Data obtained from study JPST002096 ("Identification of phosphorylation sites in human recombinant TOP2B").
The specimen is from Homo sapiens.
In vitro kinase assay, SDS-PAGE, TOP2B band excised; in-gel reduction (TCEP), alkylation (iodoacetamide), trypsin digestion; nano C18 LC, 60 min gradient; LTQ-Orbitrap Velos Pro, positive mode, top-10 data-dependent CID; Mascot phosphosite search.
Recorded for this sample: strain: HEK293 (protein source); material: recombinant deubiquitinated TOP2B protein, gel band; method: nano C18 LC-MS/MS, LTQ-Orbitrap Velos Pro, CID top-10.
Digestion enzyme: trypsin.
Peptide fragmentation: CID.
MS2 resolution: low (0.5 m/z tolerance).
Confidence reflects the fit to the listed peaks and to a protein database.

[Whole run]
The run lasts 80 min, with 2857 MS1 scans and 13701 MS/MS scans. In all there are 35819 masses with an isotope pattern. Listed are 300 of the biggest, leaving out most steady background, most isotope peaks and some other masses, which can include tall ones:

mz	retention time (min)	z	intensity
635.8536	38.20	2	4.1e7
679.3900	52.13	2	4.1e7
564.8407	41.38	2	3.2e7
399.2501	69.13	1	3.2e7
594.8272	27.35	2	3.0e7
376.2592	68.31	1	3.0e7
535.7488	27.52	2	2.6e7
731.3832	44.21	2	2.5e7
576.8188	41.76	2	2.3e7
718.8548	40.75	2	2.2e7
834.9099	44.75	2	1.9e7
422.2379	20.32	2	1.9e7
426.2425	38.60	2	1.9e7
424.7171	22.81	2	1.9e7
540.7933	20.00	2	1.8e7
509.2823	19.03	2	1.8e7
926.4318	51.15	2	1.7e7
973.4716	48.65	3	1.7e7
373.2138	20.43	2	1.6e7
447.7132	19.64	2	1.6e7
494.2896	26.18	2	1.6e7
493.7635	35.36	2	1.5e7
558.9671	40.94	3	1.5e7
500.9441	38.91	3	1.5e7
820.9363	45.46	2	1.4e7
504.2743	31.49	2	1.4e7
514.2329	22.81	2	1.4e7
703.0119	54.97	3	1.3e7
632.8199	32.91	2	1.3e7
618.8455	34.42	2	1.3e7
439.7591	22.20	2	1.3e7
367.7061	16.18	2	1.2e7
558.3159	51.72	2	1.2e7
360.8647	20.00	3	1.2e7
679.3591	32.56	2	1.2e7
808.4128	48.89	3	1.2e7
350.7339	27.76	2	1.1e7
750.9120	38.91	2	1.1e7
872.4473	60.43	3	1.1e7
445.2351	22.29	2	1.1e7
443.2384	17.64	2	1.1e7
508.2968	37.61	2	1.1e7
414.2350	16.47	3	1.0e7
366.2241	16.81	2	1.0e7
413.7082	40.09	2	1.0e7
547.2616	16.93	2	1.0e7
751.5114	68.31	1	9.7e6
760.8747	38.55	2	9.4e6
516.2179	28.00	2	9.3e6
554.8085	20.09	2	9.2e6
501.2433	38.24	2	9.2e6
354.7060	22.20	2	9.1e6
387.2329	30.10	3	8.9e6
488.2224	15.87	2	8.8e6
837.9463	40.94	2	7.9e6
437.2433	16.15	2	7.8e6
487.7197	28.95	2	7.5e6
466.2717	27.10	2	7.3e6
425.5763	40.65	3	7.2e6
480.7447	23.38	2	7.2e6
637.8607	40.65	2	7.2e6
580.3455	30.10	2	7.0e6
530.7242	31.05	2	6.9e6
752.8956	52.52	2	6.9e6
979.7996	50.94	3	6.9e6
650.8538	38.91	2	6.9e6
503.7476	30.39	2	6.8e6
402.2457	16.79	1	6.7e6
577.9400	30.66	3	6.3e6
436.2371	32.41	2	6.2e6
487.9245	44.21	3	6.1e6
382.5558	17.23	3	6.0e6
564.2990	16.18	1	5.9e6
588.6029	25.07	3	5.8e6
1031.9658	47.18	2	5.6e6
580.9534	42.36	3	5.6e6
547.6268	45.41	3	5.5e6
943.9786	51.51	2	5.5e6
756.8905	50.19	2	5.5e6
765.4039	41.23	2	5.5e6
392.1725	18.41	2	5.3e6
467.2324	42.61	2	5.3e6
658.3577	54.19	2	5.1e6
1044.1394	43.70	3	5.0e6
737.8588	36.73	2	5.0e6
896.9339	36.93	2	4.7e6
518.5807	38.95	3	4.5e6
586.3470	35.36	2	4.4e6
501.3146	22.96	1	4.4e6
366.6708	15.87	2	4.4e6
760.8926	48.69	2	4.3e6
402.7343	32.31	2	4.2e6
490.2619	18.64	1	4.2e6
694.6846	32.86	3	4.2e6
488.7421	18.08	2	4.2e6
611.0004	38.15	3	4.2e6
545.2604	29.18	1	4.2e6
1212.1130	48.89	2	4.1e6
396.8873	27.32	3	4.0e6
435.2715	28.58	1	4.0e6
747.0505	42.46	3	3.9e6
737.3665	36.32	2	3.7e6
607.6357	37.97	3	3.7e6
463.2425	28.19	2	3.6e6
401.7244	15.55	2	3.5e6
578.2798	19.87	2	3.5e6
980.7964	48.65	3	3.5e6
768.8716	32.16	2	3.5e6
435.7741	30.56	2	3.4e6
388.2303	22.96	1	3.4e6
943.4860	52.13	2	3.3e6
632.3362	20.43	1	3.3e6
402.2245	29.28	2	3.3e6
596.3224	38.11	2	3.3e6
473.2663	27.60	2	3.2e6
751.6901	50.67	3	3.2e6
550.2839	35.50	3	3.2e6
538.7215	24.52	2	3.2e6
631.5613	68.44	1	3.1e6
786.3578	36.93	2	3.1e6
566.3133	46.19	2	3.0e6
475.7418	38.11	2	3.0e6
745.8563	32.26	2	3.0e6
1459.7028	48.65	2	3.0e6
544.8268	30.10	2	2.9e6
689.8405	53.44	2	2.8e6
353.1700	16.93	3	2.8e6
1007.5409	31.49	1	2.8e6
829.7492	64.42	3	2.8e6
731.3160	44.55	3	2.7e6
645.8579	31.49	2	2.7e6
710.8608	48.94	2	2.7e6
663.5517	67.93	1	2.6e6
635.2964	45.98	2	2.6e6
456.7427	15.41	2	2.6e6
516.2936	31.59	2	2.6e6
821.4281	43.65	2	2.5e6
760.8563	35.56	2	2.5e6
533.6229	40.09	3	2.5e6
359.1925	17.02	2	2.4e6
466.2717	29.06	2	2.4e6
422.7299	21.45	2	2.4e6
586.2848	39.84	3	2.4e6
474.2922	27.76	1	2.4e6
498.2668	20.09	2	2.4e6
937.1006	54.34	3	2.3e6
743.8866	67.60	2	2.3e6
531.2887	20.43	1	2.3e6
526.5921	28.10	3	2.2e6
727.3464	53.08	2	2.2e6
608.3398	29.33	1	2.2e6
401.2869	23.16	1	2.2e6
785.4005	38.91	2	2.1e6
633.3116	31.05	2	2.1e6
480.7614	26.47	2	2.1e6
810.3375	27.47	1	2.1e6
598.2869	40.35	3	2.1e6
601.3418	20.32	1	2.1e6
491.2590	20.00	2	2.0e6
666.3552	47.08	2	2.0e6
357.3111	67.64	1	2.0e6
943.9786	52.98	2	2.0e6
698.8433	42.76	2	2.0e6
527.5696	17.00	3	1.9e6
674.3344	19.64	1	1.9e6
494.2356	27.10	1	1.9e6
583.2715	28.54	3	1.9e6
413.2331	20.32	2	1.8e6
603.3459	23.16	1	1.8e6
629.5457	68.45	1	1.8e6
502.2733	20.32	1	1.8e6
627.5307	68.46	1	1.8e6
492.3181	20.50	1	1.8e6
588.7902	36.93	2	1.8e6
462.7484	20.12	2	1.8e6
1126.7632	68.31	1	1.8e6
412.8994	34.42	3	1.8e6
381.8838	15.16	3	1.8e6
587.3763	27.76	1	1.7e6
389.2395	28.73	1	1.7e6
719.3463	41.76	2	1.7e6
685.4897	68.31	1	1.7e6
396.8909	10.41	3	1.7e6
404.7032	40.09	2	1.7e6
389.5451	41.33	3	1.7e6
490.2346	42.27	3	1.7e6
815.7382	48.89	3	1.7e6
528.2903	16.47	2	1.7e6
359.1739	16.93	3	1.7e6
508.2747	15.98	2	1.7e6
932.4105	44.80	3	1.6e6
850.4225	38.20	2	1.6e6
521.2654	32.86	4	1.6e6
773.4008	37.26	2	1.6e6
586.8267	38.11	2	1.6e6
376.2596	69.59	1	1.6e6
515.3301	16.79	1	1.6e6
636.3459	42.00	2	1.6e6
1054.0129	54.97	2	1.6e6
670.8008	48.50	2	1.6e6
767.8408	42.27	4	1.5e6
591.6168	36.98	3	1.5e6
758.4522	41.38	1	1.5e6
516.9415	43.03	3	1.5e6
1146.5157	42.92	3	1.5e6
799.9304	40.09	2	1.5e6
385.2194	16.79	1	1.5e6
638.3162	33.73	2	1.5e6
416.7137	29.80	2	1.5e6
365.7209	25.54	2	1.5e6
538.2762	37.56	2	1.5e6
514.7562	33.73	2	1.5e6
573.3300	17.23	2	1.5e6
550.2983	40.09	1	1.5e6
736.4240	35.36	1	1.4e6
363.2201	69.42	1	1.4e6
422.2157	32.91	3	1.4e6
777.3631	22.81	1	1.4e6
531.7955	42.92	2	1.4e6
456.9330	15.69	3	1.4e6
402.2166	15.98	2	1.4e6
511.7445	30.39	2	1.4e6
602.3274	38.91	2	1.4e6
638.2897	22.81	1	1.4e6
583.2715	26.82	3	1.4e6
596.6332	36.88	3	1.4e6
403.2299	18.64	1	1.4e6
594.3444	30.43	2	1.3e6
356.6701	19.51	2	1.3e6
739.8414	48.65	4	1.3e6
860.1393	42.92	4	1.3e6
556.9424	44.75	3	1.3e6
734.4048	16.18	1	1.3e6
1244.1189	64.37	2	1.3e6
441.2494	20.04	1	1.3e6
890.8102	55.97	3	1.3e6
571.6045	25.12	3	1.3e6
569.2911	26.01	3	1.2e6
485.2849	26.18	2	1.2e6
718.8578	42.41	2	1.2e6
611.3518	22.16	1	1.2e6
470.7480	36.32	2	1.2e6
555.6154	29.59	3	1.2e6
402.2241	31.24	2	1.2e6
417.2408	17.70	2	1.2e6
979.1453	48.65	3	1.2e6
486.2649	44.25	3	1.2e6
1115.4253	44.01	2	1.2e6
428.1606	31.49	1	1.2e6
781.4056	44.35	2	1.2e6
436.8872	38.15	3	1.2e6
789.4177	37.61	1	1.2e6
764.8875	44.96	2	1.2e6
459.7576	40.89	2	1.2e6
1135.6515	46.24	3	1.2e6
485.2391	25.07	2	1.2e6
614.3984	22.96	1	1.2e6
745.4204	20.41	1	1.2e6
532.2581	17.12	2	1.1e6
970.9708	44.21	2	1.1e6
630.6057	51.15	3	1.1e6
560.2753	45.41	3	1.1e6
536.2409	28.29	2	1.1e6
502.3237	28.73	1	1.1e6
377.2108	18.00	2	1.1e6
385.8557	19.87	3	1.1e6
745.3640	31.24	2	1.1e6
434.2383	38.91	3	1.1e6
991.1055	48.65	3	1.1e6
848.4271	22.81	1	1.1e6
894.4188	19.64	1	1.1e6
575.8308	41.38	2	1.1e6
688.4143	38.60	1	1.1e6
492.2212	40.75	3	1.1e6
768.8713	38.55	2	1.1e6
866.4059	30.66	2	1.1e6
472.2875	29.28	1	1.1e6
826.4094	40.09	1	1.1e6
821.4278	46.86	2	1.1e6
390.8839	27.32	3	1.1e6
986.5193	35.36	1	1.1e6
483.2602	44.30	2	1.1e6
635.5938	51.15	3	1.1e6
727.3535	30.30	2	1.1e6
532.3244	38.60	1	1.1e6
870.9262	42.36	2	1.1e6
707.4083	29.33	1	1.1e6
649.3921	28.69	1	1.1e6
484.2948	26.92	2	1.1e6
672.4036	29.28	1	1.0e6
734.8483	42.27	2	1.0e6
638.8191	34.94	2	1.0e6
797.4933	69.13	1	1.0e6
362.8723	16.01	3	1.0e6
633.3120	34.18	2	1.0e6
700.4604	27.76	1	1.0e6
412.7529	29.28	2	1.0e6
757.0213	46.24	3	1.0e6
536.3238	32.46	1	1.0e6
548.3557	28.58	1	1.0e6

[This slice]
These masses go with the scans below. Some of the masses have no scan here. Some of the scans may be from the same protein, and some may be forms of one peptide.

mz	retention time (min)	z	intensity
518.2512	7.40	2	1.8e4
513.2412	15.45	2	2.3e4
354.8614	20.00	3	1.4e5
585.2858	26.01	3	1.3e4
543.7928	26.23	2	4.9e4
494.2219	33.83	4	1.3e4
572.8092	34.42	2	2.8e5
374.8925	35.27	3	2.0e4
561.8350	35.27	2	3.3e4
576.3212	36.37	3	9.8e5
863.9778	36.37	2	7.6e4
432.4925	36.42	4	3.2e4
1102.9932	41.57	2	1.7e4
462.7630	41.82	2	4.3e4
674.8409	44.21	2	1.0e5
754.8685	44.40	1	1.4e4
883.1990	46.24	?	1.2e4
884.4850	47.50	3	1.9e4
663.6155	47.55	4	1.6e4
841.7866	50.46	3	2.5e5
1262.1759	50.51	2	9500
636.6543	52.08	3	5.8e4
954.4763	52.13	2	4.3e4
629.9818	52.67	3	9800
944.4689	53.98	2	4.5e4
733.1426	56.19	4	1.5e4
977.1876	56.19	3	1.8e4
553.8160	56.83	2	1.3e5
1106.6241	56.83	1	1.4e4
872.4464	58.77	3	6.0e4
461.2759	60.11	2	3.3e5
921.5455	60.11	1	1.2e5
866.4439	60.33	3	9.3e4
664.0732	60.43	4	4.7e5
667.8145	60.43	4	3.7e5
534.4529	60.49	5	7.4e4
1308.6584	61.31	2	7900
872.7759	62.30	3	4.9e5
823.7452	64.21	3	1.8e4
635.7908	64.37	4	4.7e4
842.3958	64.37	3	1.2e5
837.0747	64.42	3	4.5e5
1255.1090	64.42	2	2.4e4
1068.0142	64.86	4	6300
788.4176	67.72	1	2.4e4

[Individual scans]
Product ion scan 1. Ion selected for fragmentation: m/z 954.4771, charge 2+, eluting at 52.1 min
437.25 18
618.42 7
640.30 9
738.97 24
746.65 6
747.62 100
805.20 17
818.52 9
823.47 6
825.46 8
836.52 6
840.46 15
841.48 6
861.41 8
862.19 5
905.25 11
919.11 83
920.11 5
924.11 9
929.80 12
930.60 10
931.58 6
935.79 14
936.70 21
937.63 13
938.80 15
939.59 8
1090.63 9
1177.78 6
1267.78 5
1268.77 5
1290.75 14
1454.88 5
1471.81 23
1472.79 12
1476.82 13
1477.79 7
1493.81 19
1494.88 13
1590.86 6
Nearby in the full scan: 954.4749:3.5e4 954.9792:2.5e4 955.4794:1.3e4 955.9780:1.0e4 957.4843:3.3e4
Match: VSIDPESNIISIWNNGK, carrying a sodium ion in place of a proton (+21.982 Da) at an undetermined site
Conf.: 0.90
From: DNA topoisomerase 2-beta (TOP2B, Q02880)
Peak labels: y13²⁺ at 747.62; y13 at 1493.81; y14²⁺ at 805.20; b12 at 1290.75; y13+i at 1494.88; b13 at 1476.82; y16²⁺ at 905.25; b10 at 1090.63; y7 at 818.52; y15²⁺ at 861.41; y5 at 618.42; b13+i at 1477.79; b11 at 1177.78; a8 at 836.52

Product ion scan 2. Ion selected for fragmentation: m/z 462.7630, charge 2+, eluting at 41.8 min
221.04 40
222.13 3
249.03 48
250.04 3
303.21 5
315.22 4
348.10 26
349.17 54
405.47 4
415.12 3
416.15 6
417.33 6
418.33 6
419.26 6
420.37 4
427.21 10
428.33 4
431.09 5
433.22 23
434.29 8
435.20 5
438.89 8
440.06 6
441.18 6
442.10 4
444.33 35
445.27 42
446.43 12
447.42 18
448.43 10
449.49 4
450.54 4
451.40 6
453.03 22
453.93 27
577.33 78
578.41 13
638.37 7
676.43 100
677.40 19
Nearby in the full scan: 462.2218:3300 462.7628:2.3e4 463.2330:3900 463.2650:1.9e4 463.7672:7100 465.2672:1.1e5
Match: unassigned

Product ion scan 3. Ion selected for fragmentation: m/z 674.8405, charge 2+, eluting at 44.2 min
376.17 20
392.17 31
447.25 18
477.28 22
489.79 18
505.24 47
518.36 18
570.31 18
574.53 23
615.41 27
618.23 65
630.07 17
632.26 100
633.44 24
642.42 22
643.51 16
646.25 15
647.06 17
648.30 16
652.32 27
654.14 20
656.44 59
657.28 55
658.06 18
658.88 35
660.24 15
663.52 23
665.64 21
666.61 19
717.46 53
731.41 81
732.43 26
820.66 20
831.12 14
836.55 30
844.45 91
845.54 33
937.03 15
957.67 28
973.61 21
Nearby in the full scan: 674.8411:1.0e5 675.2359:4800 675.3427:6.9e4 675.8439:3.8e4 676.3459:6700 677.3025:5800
Match: FDEILVNAADNK
Conf.: 0.99
From: DNA topoisomerase 2-beta (TOP2B, Q02880) (or a close relative)
Peak labels: y6 at 632.26; y8 at 844.45; y7 at 731.41; b5 at 618.23; b6 at 717.46; b4 at 505.24; y8+i at 845.54; b3 at 392.17; y9 at 957.67; y7+i at 732.43; y6+i at 633.44; a4 at 477.28; b9 at 973.61; y3 at 376.17; y5 at 518.36; y4 at 447.25

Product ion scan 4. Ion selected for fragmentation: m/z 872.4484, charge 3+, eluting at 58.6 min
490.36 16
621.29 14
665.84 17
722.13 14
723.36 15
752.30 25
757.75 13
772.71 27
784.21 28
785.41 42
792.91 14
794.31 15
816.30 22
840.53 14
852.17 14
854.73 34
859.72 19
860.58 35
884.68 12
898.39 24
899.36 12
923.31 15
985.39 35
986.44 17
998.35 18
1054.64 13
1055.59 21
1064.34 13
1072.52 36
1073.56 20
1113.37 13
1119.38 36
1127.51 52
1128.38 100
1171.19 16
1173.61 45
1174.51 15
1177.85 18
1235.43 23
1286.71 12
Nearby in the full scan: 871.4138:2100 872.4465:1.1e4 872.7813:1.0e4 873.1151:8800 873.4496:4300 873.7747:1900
Match: KVYVPALIFGQLLTSSNYDDDEK
Conf.: 0.99
From: DNA topoisomerase 2-beta (TOP2B, Q02880)
Peak labels: y10 at 1173.61; y9 at 1072.52; y8 at 985.39; y6 or y14-H2O²⁺ at 784.21; b14²⁺ at 772.71; y7 at 898.39; b22²⁺ or y22-H2O²⁺ at 1235.43; b15²⁺ at 816.30; b19²⁺ at 1055.59; y9+i at 1073.56; b16²⁺ at 859.72; b18²⁺ at 998.35; y8+i at 986.44; b4 at 490.36; y16²⁺ at 923.31; y10+i at 1174.51; y5 at 621.29; b13²⁺ at 722.13; y14²⁺ at 792.91; y20²⁺ or b20²⁺ at 1113.37; b8 at 884.68; y7+i at 899.36; y11 at 1286.71

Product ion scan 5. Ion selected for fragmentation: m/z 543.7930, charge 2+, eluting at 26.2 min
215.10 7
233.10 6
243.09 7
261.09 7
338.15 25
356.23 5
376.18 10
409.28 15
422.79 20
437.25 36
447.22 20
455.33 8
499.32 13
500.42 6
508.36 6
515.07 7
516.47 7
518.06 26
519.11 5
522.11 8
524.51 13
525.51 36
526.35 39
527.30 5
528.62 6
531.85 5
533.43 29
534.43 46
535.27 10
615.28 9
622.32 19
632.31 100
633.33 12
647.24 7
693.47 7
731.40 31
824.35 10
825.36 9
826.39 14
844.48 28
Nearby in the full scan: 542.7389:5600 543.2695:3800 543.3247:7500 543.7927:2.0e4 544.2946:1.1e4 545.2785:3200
Compared with scan 3, the neutral mass is about 262.10 Da lighter. Shared peaks include scan 3's y3, y4, y6, y7 and y8. Moved by the same mass: that scan's b5 to 356.23 (b3 here), b6 to 455.33 (b4 here).
Match: EILVNAADNK
Conf.: 0.99
From: DNA topoisomerase 2-beta (TOP2B, Q02880) (or a close relative)
Peak labels: y6 at 632.31; precursor-H2O²⁺ at 534.43; b4-H2O at 437.25; y7 at 731.40; y8 at 844.48; b3-H2O at 338.15; y4 at 447.22; y8²⁺ at 422.79; b6-H2O at 622.32; b8 at 826.39; y6+i at 633.33; y3 at 376.18; y6-NH3 at 615.28; b4 at 455.33; a2 at 215.10; y2 at 261.09; b7-H2O at 693.47; b3 at 356.23

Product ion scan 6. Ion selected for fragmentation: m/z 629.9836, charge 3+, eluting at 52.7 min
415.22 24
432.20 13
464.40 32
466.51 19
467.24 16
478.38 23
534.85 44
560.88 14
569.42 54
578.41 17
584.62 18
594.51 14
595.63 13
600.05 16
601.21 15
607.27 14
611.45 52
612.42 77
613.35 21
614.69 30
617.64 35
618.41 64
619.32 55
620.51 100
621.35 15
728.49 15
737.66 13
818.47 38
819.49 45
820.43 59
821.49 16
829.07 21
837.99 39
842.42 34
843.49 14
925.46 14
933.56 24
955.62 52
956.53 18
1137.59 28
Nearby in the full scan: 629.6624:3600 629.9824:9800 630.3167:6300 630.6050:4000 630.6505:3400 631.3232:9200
Match: VSIDPESNIISIWN(deam)N(deam)GK
Conf.: 0.75
From: DNA topoisomerase 2-beta (TOP2B, Q02880), if the peptide is right
Peak labels: y5 at 620.51; y7 at 820.43; b11-H2O²⁺ at 569.42; b9 at 955.62; b10²⁺ at 534.85; b8 at 842.42; y8 at 933.56; b4 at 415.22; b9²⁺ at 478.38; b9+i at 956.53; b11²⁺ at 578.41; y7+i at 821.49; y8²⁺ at 467.24; y5+i at 621.35; b8+i at 843.49; y13²⁺ at 737.66

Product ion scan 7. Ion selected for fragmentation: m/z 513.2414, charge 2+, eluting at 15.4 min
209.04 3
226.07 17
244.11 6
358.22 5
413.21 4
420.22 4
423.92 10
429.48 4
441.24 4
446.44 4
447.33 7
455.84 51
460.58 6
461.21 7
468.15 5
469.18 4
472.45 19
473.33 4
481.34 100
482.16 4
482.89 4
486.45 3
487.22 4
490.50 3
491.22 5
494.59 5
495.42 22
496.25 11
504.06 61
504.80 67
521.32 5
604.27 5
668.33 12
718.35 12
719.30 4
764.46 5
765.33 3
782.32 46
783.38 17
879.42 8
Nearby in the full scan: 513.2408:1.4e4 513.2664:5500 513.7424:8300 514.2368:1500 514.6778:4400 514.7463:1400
Match: DKNM(ox)TC(cam)IK
Conf.: 0.99
From: DNA topoisomerase 2-beta (TOP2B, Q02880)
Peak labels: precursor-H2O²⁺ at 504.06; y7²⁺ at 455.84; y6 at 782.32; y6+i at 783.38; b2-H2O at 226.07; y5 at 668.33; b7 at 879.42; b2 at 244.11; y4 at 521.32; b3 at 358.22; y6-H2O at 764.46; b4-H2O at 487.22; y3 at 420.22

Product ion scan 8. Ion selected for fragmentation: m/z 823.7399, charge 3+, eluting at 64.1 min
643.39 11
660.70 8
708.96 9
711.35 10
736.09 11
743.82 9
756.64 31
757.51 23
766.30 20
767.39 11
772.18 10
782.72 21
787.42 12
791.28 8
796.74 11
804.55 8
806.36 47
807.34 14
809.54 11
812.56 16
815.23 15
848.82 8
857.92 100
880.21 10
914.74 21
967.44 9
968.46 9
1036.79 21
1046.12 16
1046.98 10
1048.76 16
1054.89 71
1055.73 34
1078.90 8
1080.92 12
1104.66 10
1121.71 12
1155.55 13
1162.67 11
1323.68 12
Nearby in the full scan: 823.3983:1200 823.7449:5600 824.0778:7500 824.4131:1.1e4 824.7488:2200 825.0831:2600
Match: VYVPALIFGQLLTSSNYDDD(-h2o)EK
Conf.: 0.10
Could also be: VYVPALIFGQLLTSSNYDD(-h2o)DEK (confidence 0.10); VYVPALIFGQLLTSSNYD(-h2o)DDEK (confidence 0.10); VYVPALIFGQLLTSSNYDDDE(-h2o)K (confidence 0.05)
From: DNA topoisomerase 2-beta (TOP2B, Q02880), if the peptide is right
Peak labels, taking the likeliest candidate: y19²⁺ at 1054.89; b7 at 756.64; y6 at 766.30; y10 at 1155.55; y6+i at 767.39; b6 at 643.39; y8 at 967.44

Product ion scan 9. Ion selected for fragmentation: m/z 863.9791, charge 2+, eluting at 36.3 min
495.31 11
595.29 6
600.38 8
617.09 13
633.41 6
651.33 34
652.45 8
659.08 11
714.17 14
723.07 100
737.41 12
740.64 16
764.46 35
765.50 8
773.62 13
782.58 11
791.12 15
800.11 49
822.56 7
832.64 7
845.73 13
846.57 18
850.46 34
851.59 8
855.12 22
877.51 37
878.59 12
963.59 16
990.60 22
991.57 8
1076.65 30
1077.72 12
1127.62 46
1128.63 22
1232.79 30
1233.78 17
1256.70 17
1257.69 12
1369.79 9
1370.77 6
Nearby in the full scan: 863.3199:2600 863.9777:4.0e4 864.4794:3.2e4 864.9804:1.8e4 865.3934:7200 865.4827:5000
Match: KTQLEHILLRPDTY
Conf.: 0.99
From: DNA topoisomerase 2-beta (TOP2B, Q02880) (or a close relative)
Peak labels: b12²⁺ at 723.07; y13²⁺ at 800.11; y9 at 1127.62; y7 at 877.51; y6 at 764.46; y5 at 651.33; b7 at 850.46; b9 at 1076.65; b10 at 1232.79; y8 at 990.60; precursor-H2O²⁺ at 855.12; y9+i at 1128.63; y10 at 1256.70; b10+i at 1233.78; b8 at 963.59; y12-H2O²⁺ at 740.64; y13-H2O²⁺ at 791.12; b10²⁺ at 617.09; b13²⁺ at 773.62; b6 at 737.41; y10+i at 1257.69; y7+i at 878.59; b9+i at 1077.72; y4 at 495.31; y11 at 1369.79; b5 at 600.38; b7+i at 851.59; y5+i at 652.45; y8+i at 991.57; y6+i at 765.50; b7-H2O at 832.64; a7 at 822.56; y11+i at 1370.77; y5-H2O at 633.41

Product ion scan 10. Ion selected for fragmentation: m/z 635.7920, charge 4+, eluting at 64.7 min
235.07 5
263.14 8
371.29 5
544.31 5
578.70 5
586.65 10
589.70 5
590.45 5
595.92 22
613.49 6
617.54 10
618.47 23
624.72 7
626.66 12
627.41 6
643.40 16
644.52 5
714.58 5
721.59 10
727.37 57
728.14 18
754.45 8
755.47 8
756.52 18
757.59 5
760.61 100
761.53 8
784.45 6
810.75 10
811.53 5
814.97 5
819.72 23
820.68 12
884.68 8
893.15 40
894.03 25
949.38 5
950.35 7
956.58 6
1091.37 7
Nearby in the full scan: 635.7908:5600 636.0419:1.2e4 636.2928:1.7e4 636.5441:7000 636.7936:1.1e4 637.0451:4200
Match: VYVPALIFGQLLTSSNYDDDEK with an iron(III) ion in place of three protons (+52.911 Da) (unlocalised)
Conf.: 0.40
From: DNA topoisomerase 2-beta (TOP2B, Q02880), if the peptide is right
Peak labels: y15²⁺ at 893.15; y14²⁺ at 819.72; b7 at 756.52; b6 at 643.40; y14-H2O²⁺ or y14-NH3²⁺ at 810.75; b2 at 263.14; b6+i at 644.52; b7+i at 757.59; y16²⁺ at 949.38; a2 at 235.07

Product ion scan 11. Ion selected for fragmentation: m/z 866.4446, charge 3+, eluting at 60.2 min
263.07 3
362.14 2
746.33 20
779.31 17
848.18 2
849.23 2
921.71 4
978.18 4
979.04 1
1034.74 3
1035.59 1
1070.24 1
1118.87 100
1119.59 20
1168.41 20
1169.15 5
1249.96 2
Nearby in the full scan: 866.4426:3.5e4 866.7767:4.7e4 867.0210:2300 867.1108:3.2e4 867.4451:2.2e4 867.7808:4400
Match: VYVPALIFGQLLT(-h2o)SSNYDDDEKK
Conf.: 0.10
Could also be: VYVPALIFGQLLTSSNYD(-h2o)DDEKK (confidence 0.05); VYVPALIFGQLLTSSNYDD(-h2o)DEKK (confidence 0.05); VYVPALIFGQLLTSSNYDDD(-h2o)EKK (confidence 0.05)
From: DNA topoisomerase 2-beta (TOP2B, Q02880), if the peptide is right
Peak labels, taking the likeliest candidate: y20²⁺ at 1118.87; y21²⁺ at 1168.41; y20³⁺ or y13-H2O²⁺ at 746.33; y21³⁺ at 779.31; y17²⁺ at 978.18; y16²⁺ at 921.71; b2 at 263.07; y18²⁺ at 1034.74; b3 at 362.14

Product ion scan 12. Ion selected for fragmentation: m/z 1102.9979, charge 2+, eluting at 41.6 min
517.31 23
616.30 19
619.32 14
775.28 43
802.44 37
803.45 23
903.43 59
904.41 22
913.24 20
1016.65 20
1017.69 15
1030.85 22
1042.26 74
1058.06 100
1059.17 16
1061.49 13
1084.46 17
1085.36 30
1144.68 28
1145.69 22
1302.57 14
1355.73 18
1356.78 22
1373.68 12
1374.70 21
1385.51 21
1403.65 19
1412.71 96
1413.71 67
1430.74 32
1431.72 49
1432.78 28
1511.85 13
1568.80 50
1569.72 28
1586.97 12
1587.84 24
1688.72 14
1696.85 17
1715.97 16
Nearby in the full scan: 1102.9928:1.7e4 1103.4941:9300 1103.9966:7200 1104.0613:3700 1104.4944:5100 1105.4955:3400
Match: SGGC(cam)GAGAGVGGGN(deam)GALTWVNNAAK with an M+1 precursor
Conf.: 0.40
Could also be: SGGC(cam)GAGAGVGGGN(deam)GALTWVN(deam)NAAK (confidence 0.10); SGGC(cam)GAGAGVGGGN(deam)GALTWVNN(deam)AAK (confidence 0.10)
From: a variant or close relative of DNA topoisomerase 2-beta (TOP2B, Q02880), if the peptide is right
Peak labels, taking the likeliest candidate: y8 at 903.43; y7 at 802.44; y15 at 1430.74; y11 at 1144.68; y7+i at 803.45; y5 at 517.31; y11+i at 1145.69; y23²⁺ at 1030.85; y8+i at 904.41; y14-NH3 at 1356.78; b18-NH3 at 1385.51; y9 at 1016.65; y6 at 616.30; y14-H2O at 1355.73; y19-H2O at 1696.85; y9+i at 1017.69; y16-H2O at 1511.85; y17 at 1586.97; y14 at 1373.68

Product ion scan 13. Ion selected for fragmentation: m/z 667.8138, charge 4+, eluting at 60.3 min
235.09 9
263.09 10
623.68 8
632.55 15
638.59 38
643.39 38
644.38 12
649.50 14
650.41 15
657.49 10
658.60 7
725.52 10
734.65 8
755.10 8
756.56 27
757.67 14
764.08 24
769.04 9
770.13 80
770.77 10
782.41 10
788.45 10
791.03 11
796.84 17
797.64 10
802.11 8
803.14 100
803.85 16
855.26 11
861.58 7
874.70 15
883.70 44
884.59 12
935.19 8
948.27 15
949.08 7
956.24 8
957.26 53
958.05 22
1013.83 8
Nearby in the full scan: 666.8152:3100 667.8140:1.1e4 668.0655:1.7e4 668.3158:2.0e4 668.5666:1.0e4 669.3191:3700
Match: VYVPALIFGQLLTSSNYDDDEKK, carrying an iron(III) ion in place of three protons (+52.911 Da) at an undetermined site
Conf.: 0.40
From: DNA topoisomerase 2-beta (TOP2B, Q02880), if the peptide is right
Peak labels: y21³⁺ at 803.14; y20³⁺ at 770.13; y16²⁺ at 957.26; y15²⁺ at 883.70; y16³⁺ at 638.59; b6 at 643.39; b7 at 756.56; b7+i at 757.67; b6+i at 644.38; y13²⁺ at 791.03; y14²⁺ at 855.26; b2 at 263.09; a2 at 235.09; y12²⁺ at 734.65; y6 at 802.11; y17²⁺ at 1013.83

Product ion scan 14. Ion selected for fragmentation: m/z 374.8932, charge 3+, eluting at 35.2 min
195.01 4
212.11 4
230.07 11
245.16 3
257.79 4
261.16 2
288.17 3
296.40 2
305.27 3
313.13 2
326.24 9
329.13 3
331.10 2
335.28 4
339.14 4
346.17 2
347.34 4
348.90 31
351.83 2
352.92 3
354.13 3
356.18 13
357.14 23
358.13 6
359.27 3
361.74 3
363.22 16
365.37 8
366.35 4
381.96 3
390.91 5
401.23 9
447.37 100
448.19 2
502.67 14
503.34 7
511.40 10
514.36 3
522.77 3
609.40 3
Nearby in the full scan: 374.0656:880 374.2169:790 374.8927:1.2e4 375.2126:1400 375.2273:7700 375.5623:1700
Match: TQLEHILLR
Conf.: 0.99
From: DNA topoisomerase 2-beta (TOP2B, Q02880) (or a close relative)
Peak labels: y7²⁺ at 447.37; y8-H2O²⁺ or y8-NH3²⁺ at 502.67; b2 at 230.07; y8²⁺ at 511.40; y3 at 401.23; y5²⁺ at 326.24; y4²⁺ at 257.79; y2 at 288.17; b5 at 609.40; y4 at 514.36

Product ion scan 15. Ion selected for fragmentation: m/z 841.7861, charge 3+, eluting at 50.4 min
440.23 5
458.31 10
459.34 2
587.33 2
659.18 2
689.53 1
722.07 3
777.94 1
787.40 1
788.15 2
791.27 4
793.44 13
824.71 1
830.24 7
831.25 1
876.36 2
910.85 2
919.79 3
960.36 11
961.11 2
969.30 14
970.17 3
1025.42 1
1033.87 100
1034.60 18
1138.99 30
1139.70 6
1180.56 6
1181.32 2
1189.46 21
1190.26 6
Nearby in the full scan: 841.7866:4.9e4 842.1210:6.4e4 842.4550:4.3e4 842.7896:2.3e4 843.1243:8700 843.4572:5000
Match: TQLEHILLRPDTYIGSVEPLTQ
Conf.: 0.99
From: DNA topoisomerase 2-beta (TOP2B, Q02880)
Peak labels: b18²⁺ at 1033.87; b20²⁺ at 1138.99; b21²⁺ or y11-H2O at 1189.46; b17²⁺ at 969.30; b21³⁺ at 793.44; b17-H2O²⁺ or b17-NH3²⁺ at 960.36; y4 at 458.31; y8 at 830.24; y4-H2O at 440.23; b13²⁺ at 791.27; b16²⁺ at 919.79; b15²⁺ at 876.36; y5 at 587.33; y4+i at 459.34; y8+i at 831.25

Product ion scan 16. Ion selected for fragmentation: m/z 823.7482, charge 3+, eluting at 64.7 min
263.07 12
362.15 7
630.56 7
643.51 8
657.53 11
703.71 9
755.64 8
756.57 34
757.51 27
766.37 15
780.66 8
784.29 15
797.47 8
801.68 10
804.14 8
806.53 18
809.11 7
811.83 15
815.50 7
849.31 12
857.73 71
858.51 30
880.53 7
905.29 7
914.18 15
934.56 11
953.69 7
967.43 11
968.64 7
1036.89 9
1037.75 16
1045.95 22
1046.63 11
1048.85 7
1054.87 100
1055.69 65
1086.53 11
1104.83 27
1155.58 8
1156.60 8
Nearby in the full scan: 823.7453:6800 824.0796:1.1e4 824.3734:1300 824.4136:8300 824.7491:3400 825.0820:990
Match: VYVPALIFGQLLTSSNYDDD(-h2o)EK
Conf.: 0.25
Could also be: VYVPALIFGQLLTSSNYDD(-h2o)DEK (confidence 0.15); VYVPALIFGQLLTSSNYD(-h2o)DDEK (confidence 0.15); VYVPALIFGQLLTSSNYDDDE(-h2o)K (confidence 0.15)
From: DNA topoisomerase 2-beta (TOP2B, Q02880), if the peptide is right
Peak labels, taking the likeliest candidate: y19²⁺ at 1054.87; y15²⁺ at 857.73; b7 at 756.57; y14²⁺ at 784.29; y16²⁺ at 914.18; y6 at 766.37; b2 at 263.07; y8 at 967.43; y13²⁺ at 755.64; y10 at 1155.58; b6 at 643.51; y7 at 880.53; b3 at 362.15

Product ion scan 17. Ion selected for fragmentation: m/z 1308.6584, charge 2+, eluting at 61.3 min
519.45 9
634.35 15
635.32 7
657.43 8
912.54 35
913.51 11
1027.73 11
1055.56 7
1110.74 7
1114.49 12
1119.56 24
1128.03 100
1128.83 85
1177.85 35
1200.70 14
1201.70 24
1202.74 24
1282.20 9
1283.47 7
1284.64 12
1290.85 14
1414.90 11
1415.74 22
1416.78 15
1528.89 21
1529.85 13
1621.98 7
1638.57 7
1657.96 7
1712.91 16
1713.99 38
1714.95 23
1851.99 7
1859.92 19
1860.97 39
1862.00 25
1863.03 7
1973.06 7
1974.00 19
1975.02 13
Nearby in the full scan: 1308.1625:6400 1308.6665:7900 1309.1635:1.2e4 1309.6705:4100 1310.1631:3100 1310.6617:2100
Match: VYVPALIFGQLLTSSN(deam)YDDDEKK
Conf.: 0.55
Could also be: VYVPALIFGQ(deam)LLTSSNYDDDEKK (confidence 0.25)
From: DNA topoisomerase 2-beta (TOP2B, Q02880), if the peptide is right
Peak labels, taking the likeliest candidate: y20²⁺ at 1128.03; y16 at 1860.97; y15 at 1713.99; y7 at 912.54; y21²⁺ at 1177.85; y16+i at 1862.00; y10 or b11 at 1201.70; y15+i at 1714.95; y12 at 1415.74; y13 at 1528.89; y17 at 1974.00; y12+i at 1416.78; y5 at 634.35; y13+i at 1529.85; y17+i at 1975.02; y11-H2O at 1284.64; y9 at 1114.49; y8 at 1027.73; y7+i at 913.51; y4 at 519.45; y5+i at 635.32

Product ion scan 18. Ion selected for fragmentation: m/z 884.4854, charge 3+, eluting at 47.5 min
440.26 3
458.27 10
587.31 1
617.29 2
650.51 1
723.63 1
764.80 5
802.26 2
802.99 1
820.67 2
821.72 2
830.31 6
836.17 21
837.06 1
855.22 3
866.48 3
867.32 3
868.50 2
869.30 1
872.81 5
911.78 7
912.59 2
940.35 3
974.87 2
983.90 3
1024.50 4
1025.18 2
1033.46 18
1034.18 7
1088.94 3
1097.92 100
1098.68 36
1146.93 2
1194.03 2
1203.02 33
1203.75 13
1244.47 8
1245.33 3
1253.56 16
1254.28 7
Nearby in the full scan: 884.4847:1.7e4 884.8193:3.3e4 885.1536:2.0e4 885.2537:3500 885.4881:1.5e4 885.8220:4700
Compared with scan 15, this peptide measures about 128.10 Da heavier. Recurring here: scan 15's y4 and y8. Shifted by that mass, divided by the ion's charge: that scan's b13²⁺ to 855.22 (b14²⁺ here), b15²⁺ to 940.35 (b16²⁺ here), b16²⁺ to 983.90 (b17²⁺ here), b17²⁺ to 1033.46 (b18²⁺ here), b18²⁺ to 1097.92 (b19²⁺ here).
Match: KTQLEHILLRPDTYIGSVEPLTQ
Conf.: 0.90
From: DNA topoisomerase 2-beta (TOP2B, Q02880)
Peak labels: b19²⁺ at 1097.92; b21²⁺ at 1203.02; b18²⁺ at 1033.46; b22²⁺ or y22-H2O²⁺ at 1253.56; y4 at 458.27; b22-H2O²⁺ at 1244.47; b15²⁺ at 911.78; y8 at 830.31; y4-H2O at 440.26; b16²⁺ at 940.35; b14²⁺ at 855.22; b17²⁺ at 983.90

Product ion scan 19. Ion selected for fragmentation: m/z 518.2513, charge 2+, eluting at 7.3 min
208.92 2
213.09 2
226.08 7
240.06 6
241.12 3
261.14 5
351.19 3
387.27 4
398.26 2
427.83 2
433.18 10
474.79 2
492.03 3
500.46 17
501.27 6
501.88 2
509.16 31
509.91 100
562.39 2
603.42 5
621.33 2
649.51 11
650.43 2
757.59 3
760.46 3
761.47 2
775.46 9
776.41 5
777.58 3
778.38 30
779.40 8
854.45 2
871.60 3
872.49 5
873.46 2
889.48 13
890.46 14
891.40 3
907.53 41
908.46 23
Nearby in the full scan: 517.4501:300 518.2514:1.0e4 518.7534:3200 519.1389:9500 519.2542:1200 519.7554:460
Match: KEESETANK
Conf.: 0.99
From: DNA topoisomerase 2-beta (TOP2B, Q02880)
Peak labels: y8 at 907.53; precursor-H2O²⁺ at 509.16; y7 at 778.38; y8+i at 908.46; y8-NH3 at 890.46; b8 at 889.48; y6 at 649.51; y4 at 433.18; b7 at 775.46; y7+i at 779.40; b7+i at 776.41; b5 at 603.42; b8-NH3 at 872.49; y2 at 261.14; b3 at 387.27; y8-NH3+i at 891.40; y7-H2O at 760.46; b8-H2O at 871.60; b7-H2O at 757.59; y6+i at 650.43; y5 at 562.39; b8-NH3+i at 873.46

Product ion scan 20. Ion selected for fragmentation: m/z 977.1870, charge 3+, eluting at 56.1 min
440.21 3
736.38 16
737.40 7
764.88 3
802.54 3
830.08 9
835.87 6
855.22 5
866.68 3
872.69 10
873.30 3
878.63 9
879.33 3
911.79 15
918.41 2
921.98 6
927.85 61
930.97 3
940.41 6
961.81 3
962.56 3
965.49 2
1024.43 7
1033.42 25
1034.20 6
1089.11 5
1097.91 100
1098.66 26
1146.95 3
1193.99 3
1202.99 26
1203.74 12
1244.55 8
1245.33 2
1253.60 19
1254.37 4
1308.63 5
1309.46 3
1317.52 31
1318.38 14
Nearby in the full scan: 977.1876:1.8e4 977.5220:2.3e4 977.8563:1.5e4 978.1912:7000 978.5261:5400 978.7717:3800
Relative to scan 18, the neutral mass is about 278.10 Da heavier. Recurring here: scan 18's b14²⁺, b15²⁺, b19²⁺ and b21²⁺. Shifted by that mass: that scan's y4 to 736.38 (y6 here).
Match: KTQLEHILLRPDTYIGSVEPLTQFM
Conf.: 0.90
From: DNA topoisomerase 2-beta (TOP2B, Q02880)
Peak labels: b19²⁺ at 1097.91; y16²⁺ or b24³⁺ at 927.85; b23²⁺ at 1317.52; b21²⁺ at 1202.99; b18²⁺ or y9-H2O at 1033.42; b22²⁺ at 1253.60; y6 at 736.38; b15²⁺ at 911.79; b23-H2O³⁺ at 872.69; b23³⁺ at 878.63; b14²⁺ at 855.22; b16-H2O²⁺ at 930.97; y16-H2O²⁺ at 918.41

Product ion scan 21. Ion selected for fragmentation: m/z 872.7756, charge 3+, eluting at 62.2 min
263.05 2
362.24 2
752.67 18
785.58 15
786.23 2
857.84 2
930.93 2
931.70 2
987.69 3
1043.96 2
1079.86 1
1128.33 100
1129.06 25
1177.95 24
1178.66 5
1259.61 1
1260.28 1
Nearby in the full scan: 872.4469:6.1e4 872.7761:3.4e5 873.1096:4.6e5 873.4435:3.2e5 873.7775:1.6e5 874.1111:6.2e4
Match: VYVPALIFGQLLTSSN(deam)YDDDEKK
Conf.: 0.40
Could also be: VYVPALIFGQ(deam)LLTSSNYDDDEKK (confidence 0.40)
From: DNA topoisomerase 2-beta (TOP2B, Q02880), if the peptide is right
Peak labels, taking the likeliest candidate: y20²⁺ at 1128.33; y21²⁺ at 1177.95; y21³⁺ at 785.58; y17²⁺ at 987.69; b2 at 263.05; b3 at 362.24

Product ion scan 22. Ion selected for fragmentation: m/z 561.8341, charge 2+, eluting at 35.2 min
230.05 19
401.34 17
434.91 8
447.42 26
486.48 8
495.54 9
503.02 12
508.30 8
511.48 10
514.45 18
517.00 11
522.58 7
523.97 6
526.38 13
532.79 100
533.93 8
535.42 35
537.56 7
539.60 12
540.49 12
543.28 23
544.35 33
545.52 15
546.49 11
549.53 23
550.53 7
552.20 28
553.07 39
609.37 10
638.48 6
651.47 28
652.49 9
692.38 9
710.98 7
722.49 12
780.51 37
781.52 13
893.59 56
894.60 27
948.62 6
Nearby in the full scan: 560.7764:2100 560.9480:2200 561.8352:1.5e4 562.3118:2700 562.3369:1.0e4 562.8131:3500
The same neutral mass as scan 14, at another charge and at about the same time. The peaks in common include scan 14's b2, b5, y3, y4, y7²⁺ and y8²⁺.
Match: TQLEHILLR
Conf.: 0.99
From: DNA topoisomerase 2-beta (TOP2B, Q02880) (or a close relative)
Peak labels: y7 at 893.59; precursor-H2O²⁺ at 553.07; y6 at 780.51; y5 at 651.47; y7+i at 894.60; y7²⁺ at 447.42; b2 at 230.05; y4 at 514.45; y3 at 401.34; y6+i at 781.52; b6 at 722.49; b5 at 609.37; y8²⁺ at 511.48; y5+i at 652.49; b8 at 948.62

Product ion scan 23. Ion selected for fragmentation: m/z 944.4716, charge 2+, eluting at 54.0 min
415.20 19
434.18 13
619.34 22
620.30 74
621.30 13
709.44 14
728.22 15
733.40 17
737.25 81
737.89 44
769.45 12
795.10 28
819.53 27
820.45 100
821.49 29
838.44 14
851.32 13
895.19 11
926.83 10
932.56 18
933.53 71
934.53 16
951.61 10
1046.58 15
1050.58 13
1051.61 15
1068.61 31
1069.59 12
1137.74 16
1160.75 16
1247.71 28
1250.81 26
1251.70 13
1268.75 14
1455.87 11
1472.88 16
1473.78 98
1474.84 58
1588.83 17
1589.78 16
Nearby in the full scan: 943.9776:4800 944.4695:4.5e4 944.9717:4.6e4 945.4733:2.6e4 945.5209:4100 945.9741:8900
Compared with scan 1, this peptide measures about 20.01 Da lighter. Moved by the same mass, divided by the ion's charge: scan 1's y13 to 1473.78, y13²⁺ to 737.25, y14²⁺ to 795.10, y16²⁺ to 895.19.
Match: VSIDPESNIISIWN(deam)N(deam)GK
Conf.: 0.95
From: DNA topoisomerase 2-beta (TOP2B, Q02880)
Peak labels: y7 at 820.45; y13 at 1473.78; y13²⁺ at 737.25; y5 at 620.30; y8 at 933.53; y13+i at 1474.84; b10 at 1068.61; y7+i at 821.49; y11 at 1247.71; y14²⁺ at 795.10; b12-H2O at 1250.81; b4 at 415.20; y6 at 733.40; y14 at 1588.83; y8+i at 934.53; y14+i at 1589.78; y10 at 1160.75; b10-NH3 at 1051.61; y9 at 1046.58; b12 at 1268.75; b10-H2O at 1050.58; y4 at 434.18; y5+i at 621.30; b10+i at 1069.59; y16²⁺ at 895.19

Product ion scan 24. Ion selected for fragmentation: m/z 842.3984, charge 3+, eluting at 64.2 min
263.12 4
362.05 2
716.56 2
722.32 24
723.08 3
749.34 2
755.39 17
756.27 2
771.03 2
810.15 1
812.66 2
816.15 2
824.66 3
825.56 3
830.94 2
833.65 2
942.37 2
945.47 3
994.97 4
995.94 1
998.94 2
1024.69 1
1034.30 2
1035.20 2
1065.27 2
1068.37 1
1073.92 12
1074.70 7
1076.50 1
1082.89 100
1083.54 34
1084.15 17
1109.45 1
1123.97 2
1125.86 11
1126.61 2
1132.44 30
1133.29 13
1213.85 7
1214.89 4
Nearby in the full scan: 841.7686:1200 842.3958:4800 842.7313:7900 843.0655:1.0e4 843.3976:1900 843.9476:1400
Match: VYVPALIFGQLLTSSNYDDDEK plus a calcium ion in place of two protons (+37.947 Da), site not determined
Conf.: 0.40
From: DNA topoisomerase 2-beta (TOP2B, Q02880), if the peptide is right
Peak labels: y19²⁺ at 1082.89; y20²⁺ at 1132.44; y19-H2O²⁺ or y19-NH3²⁺ at 1073.92; b20²⁺ at 1125.86; y21²⁺ at 1213.85; b2 at 263.12

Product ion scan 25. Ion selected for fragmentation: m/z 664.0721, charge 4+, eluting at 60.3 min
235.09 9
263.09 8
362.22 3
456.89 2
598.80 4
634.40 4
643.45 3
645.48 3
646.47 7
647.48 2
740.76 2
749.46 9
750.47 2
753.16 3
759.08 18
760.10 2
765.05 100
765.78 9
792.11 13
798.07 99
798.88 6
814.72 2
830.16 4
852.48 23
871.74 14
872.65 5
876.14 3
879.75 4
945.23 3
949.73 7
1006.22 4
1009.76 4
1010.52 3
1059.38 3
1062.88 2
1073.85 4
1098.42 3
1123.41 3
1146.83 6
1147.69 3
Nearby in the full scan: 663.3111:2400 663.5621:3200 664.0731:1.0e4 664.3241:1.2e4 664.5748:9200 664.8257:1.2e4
Match: unidentified

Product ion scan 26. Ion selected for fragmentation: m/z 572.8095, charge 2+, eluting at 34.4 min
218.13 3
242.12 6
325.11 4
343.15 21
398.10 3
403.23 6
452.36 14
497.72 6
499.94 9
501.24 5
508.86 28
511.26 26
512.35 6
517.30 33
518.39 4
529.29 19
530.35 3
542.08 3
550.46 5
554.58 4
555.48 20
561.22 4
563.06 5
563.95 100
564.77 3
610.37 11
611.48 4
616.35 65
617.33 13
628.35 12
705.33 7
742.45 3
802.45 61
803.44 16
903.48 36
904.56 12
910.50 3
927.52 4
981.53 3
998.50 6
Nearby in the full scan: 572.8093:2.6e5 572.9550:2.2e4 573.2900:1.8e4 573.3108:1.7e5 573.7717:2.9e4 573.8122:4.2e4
Match: GALTWVNNAAK
Conf.: 0.99
From: Isoform Beta-1 of DNA topoisomerase 2-beta (TOP2B, Q02880-2)
Peak labels: precursor-H2O²⁺ at 563.95; y6 at 616.35; y7 at 802.45; y8 at 903.48; y5 at 517.30; y9²⁺ at 508.86; b5-H2O at 511.26; b4 at 343.15; b5 at 529.29; y7+i at 803.44; y8²⁺ at 452.36; y6+i at 617.33; b6 at 628.35; y8+i at 904.56; b6-H2O at 610.37; y9-H2O²⁺ at 499.94; b5-H2O+i at 512.35; y4 at 403.23; b3 at 242.12; a5 at 501.24; y5+i at 518.39; b4-H2O at 325.11; b9 at 927.52; b6-H2O+i at 611.48; b9-NH3 at 910.50; b10-NH3 at 981.53; b5+i at 530.35; b7 at 742.45; y2 at 218.13

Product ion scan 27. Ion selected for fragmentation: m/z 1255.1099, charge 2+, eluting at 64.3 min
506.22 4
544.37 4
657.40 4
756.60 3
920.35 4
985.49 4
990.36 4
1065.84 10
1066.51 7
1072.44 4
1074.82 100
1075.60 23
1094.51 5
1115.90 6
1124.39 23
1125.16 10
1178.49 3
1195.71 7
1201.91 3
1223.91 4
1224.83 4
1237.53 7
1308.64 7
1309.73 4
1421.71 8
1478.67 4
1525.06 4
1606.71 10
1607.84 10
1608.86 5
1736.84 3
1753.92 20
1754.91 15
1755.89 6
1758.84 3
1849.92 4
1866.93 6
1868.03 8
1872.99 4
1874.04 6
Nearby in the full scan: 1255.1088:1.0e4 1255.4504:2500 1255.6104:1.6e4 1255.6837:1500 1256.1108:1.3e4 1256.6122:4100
Match: VYVPALIFGQLLTSSNYDDDEK with a sodium ion in place of a proton (+21.982 Da); the site is not settled
Conf.: 0.90
From: DNA topoisomerase 2-beta (TOP2B, Q02880)
Peak labels: y19²⁺ at 1074.82; y20²⁺ at 1124.39; y15 at 1753.92; y15+i at 1754.91; y14+i at 1607.84; y19-H2O²⁺ at 1065.84; y14 at 1606.71; y12 at 1421.71; y10 at 1195.71; y11 at 1308.64; y9 at 1094.51; y8-NH3 at 990.36; y7 at 920.35; y4 at 506.22; y11+i at 1309.73; y10-NH3 at 1178.49; b7 at 756.60; b11 at 1201.91; y15-NH3 at 1736.84

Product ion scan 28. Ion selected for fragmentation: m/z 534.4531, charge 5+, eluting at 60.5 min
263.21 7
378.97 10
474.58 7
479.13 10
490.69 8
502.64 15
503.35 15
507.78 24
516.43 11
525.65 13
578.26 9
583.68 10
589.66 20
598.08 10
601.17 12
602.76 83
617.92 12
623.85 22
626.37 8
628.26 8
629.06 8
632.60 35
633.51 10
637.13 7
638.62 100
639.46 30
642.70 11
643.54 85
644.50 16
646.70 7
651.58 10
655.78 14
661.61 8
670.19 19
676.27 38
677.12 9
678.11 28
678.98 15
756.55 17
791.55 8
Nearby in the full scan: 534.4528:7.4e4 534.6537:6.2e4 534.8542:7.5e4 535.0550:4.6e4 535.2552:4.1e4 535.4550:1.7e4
Match: VYVPALIFGQLLTSSNYDDDEKK + an iron(III) ion in place of three protons (+52.911 Da) (site open)
Conf.: 0.40
From: DNA topoisomerase 2-beta (TOP2B, Q02880), if the peptide is right
Peak labels: y16³⁺ at 638.62; b6 at 643.54; y17³⁺ at 676.27; y11²⁺ at 678.11; b7 at 756.55; b6+i at 644.50; b2 at 263.21

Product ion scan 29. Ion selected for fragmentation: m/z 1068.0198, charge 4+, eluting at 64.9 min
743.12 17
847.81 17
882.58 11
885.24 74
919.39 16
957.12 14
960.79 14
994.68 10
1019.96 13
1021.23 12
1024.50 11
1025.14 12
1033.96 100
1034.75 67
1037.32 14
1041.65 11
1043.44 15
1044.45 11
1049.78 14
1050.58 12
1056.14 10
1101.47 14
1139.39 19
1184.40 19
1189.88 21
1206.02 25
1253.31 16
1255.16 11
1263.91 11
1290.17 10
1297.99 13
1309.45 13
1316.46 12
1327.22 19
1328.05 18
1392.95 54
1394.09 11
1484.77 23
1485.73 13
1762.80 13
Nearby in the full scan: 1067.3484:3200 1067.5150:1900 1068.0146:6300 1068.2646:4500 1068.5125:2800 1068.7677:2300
Match: TQLEHILLRPDTYIGSVEPLTQFMWVYDEDVGMNCR
Conf.: 0.60
From: DNA topoisomerase 2-beta (TOP2B, Q02880), if the peptide is right
Peak labels: b18²⁺ at 1033.96; b23³⁺ at 885.24; y10-NH3 at 1184.40; b14²⁺ at 847.81; b22²⁺ at 1253.31; b16²⁺ at 919.39; b18-H2O²⁺ at 1024.50

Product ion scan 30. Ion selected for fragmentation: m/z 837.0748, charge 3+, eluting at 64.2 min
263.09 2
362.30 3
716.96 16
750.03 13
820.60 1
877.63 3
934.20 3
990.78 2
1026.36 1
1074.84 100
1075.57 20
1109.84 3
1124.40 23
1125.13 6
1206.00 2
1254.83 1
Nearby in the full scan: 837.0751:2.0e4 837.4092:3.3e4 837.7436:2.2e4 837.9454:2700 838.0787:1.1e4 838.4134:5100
Match: VYVPALIFGQLLTSSNYDDDEK and a sodium ion in place of a proton (+21.982 Da), position not fixed by the fragments
Conf.: 0.40
From: DNA topoisomerase 2-beta (TOP2B, Q02880), if the peptide is right
Peak labels: y19²⁺ at 1074.84; y20²⁺ at 1124.40; y15²⁺ at 877.63; b3 at 362.30; b2 at 263.09

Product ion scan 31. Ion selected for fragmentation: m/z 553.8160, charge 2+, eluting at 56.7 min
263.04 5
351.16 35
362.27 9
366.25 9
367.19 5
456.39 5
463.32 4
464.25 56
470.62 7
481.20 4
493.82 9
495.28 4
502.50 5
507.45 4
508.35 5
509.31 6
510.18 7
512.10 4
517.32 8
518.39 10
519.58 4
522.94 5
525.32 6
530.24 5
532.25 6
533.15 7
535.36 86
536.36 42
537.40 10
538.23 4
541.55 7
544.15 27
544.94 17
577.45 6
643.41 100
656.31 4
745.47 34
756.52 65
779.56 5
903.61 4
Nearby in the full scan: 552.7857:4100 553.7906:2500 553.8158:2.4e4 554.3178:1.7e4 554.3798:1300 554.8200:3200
Match: VYVPALIFGQ
Conf.: 0.99
From: DNA topoisomerase 2-beta (TOP2B, Q02880)
Peak labels: b6 at 643.41; b7 at 756.52; y4 at 464.25; y3 at 351.16; y7 at 745.47; b3 at 362.27; y5 at 577.45; b5 at 530.24; b2 at 263.04; b8 at 903.61

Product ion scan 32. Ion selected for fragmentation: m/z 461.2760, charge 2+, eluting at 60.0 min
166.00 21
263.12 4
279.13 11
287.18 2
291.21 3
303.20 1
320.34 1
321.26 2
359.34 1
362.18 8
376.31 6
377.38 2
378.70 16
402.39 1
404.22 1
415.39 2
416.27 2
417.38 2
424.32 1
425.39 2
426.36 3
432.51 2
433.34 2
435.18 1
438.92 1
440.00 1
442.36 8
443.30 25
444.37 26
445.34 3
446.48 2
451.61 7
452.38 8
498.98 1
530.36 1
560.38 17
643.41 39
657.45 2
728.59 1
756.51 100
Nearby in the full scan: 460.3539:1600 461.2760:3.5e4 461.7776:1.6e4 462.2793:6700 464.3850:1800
Compared with scan 31, this peptide measures about 185.08 Da lighter. The peaks in common include scan 31's b2, b3, b6 and b7. Moved by the same mass: that scan's y3 to 166.00 (y1 here), y4 to 279.13 (y2 here), y7 to 560.38 (y5 here).
Match: VYVPALIF
Conf.: 0.99
From: DNA topoisomerase 2-beta (TOP2B, Q02880)
Peak labels: b7 at 756.51; b6 at 643.41; y1 at 166.00; y5 at 560.38; y2 at 279.13; b3 at 362.18; precursor-H2O²⁺ at 452.38; b2 at 263.12

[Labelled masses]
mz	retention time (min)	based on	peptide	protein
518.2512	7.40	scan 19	KEESETANK	TOP2B
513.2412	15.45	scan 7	DKNM(ox)TC(cam)IK	TOP2B
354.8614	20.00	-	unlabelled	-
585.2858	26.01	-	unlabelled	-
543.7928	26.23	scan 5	EILVNAADNK	TOP2B (or a close relative)
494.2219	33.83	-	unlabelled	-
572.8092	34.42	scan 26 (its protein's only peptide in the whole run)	GALTWVNNAAK	TOP2B (rests on one peptide)
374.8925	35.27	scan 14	TQLEHILLR	TOP2B (or a close relative)
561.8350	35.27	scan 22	TQLEHILLR	TOP2B (or a close relative)
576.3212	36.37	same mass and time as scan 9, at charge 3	KTQLEHILLRPDTY	TOP2B (or a close relative)
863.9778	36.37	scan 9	KTQLEHILLRPDTY	TOP2B (or a close relative)
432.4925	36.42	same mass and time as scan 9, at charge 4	KTQLEHILLRPDTY	TOP2B (or a close relative)
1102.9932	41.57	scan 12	SGGC(cam)GAGAGVGGGN(deam)GALTWVNNAAK with an M+1 precursor (only a guess)	a variant or close relative of TOP2B, if the peptide is right
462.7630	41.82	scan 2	unlabelled	-
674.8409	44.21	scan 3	FDEILVNAADNK	TOP2B (or a close relative)
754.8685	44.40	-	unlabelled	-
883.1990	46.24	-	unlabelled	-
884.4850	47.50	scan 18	KTQLEHILLRPDTYIGSVEPLTQ	TOP2B
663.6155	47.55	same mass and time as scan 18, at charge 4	KTQLEHILLRPDTYIGSVEPLTQ	TOP2B
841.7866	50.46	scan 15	TQLEHILLRPDTYIGSVEPLTQ	TOP2B
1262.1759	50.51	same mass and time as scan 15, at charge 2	TQLEHILLRPDTYIGSVEPLTQ	TOP2B
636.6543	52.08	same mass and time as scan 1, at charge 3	VSIDPESNIISIWNNGK plus a sodium ion in place of a proton (+21.982 Da), site not determined	TOP2B
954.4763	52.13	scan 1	VSIDPESNIISIWNNGK with a sodium ion in place of a proton (+21.982 Da); the site is not settled	TOP2B
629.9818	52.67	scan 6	VSIDPESNIISIWN(deam)N(deam)GK (uncertain)	TOP2B, if the peptide is right
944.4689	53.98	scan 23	VSIDPESNIISIWN(deam)N(deam)GK	TOP2B
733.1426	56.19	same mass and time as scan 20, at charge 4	KTQLEHILLRPDTYIGSVEPLTQFM	TOP2B
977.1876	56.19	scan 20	KTQLEHILLRPDTYIGSVEPLTQFM	TOP2B
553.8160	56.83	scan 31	VYVPALIFGQ	TOP2B
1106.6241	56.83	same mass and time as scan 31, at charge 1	VYVPALIFGQ	TOP2B
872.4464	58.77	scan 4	KVYVPALIFGQLLTSSNYDDDEK	TOP2B
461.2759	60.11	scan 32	VYVPALIF	TOP2B
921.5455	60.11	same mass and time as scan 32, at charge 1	VYVPALIF	TOP2B
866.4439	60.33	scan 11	VYVPALIFGQLLT(-h2o)SSNYDDDEKK (only a guess)	TOP2B, if the peptide is right
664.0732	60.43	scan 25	unlabelled	-
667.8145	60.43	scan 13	VYVPALIFGQLLTSSNYDDDEKK with an iron(III) ion in place of three protons (+52.911 Da); the site is not settled (only a guess)	TOP2B, if the peptide is right
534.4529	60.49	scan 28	VYVPALIFGQLLTSSNYDDDEKK plus an iron(III) ion in place of three protons (+52.911 Da), site not determined (only a guess)	TOP2B, if the peptide is right
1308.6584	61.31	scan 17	VYVPALIFGQLLTSSN(deam)YDDDEKK (uncertain)	TOP2B, if the peptide is right
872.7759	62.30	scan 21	VYVPALIFGQLLTSSN(deam)YDDDEKK (only a guess)	TOP2B, if the peptide is right
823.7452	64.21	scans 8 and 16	VYVPALIFGQLLTSSNYDDD(-h2o)EK (only a guess)	TOP2B, if the peptide is right
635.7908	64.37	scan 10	VYVPALIFGQLLTSSNYDDDEK and an iron(III) ion in place of three protons (+52.911 Da), position not fixed by the fragments (only a guess)	TOP2B, if the peptide is right
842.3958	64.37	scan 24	VYVPALIFGQLLTSSNYDDDEK with a calcium ion in place of two protons (+37.947 Da); the site is not settled (only a guess)	TOP2B, if the peptide is right
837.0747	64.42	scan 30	VYVPALIFGQLLTSSNYDDDEK with a sodium ion in place of a proton (+21.982 Da) (unlocalised) (only a guess)	TOP2B, if the peptide is right
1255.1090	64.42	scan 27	VYVPALIFGQLLTSSNYDDDEK and a sodium ion in place of a proton (+21.982 Da), position not fixed by the fragments	TOP2B
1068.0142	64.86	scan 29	TQLEHILLRPDTYIGSVEPLTQFMWVYDEDVGMNCR (uncertain)	TOP2B, if the peptide is right
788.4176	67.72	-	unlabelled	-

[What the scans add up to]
- Scans 1, 3, 4, 5, 7, 9, 14, 15, 18, 19, 20, 22, 23, 27, 31 and 32: 14 peptides of DNA topoisomerase 2-beta (TOP2B, Q02880). These scans cover residues 34-42, 58-82, 106-117, 120-144 and 155-177 of its 1626 residues. 4 of the peptides could also come from a close relative. Scans 6, 8, 10, 11, 12, 13, 16, 17, 21, 24, 28, 29 and 30 may belong here too.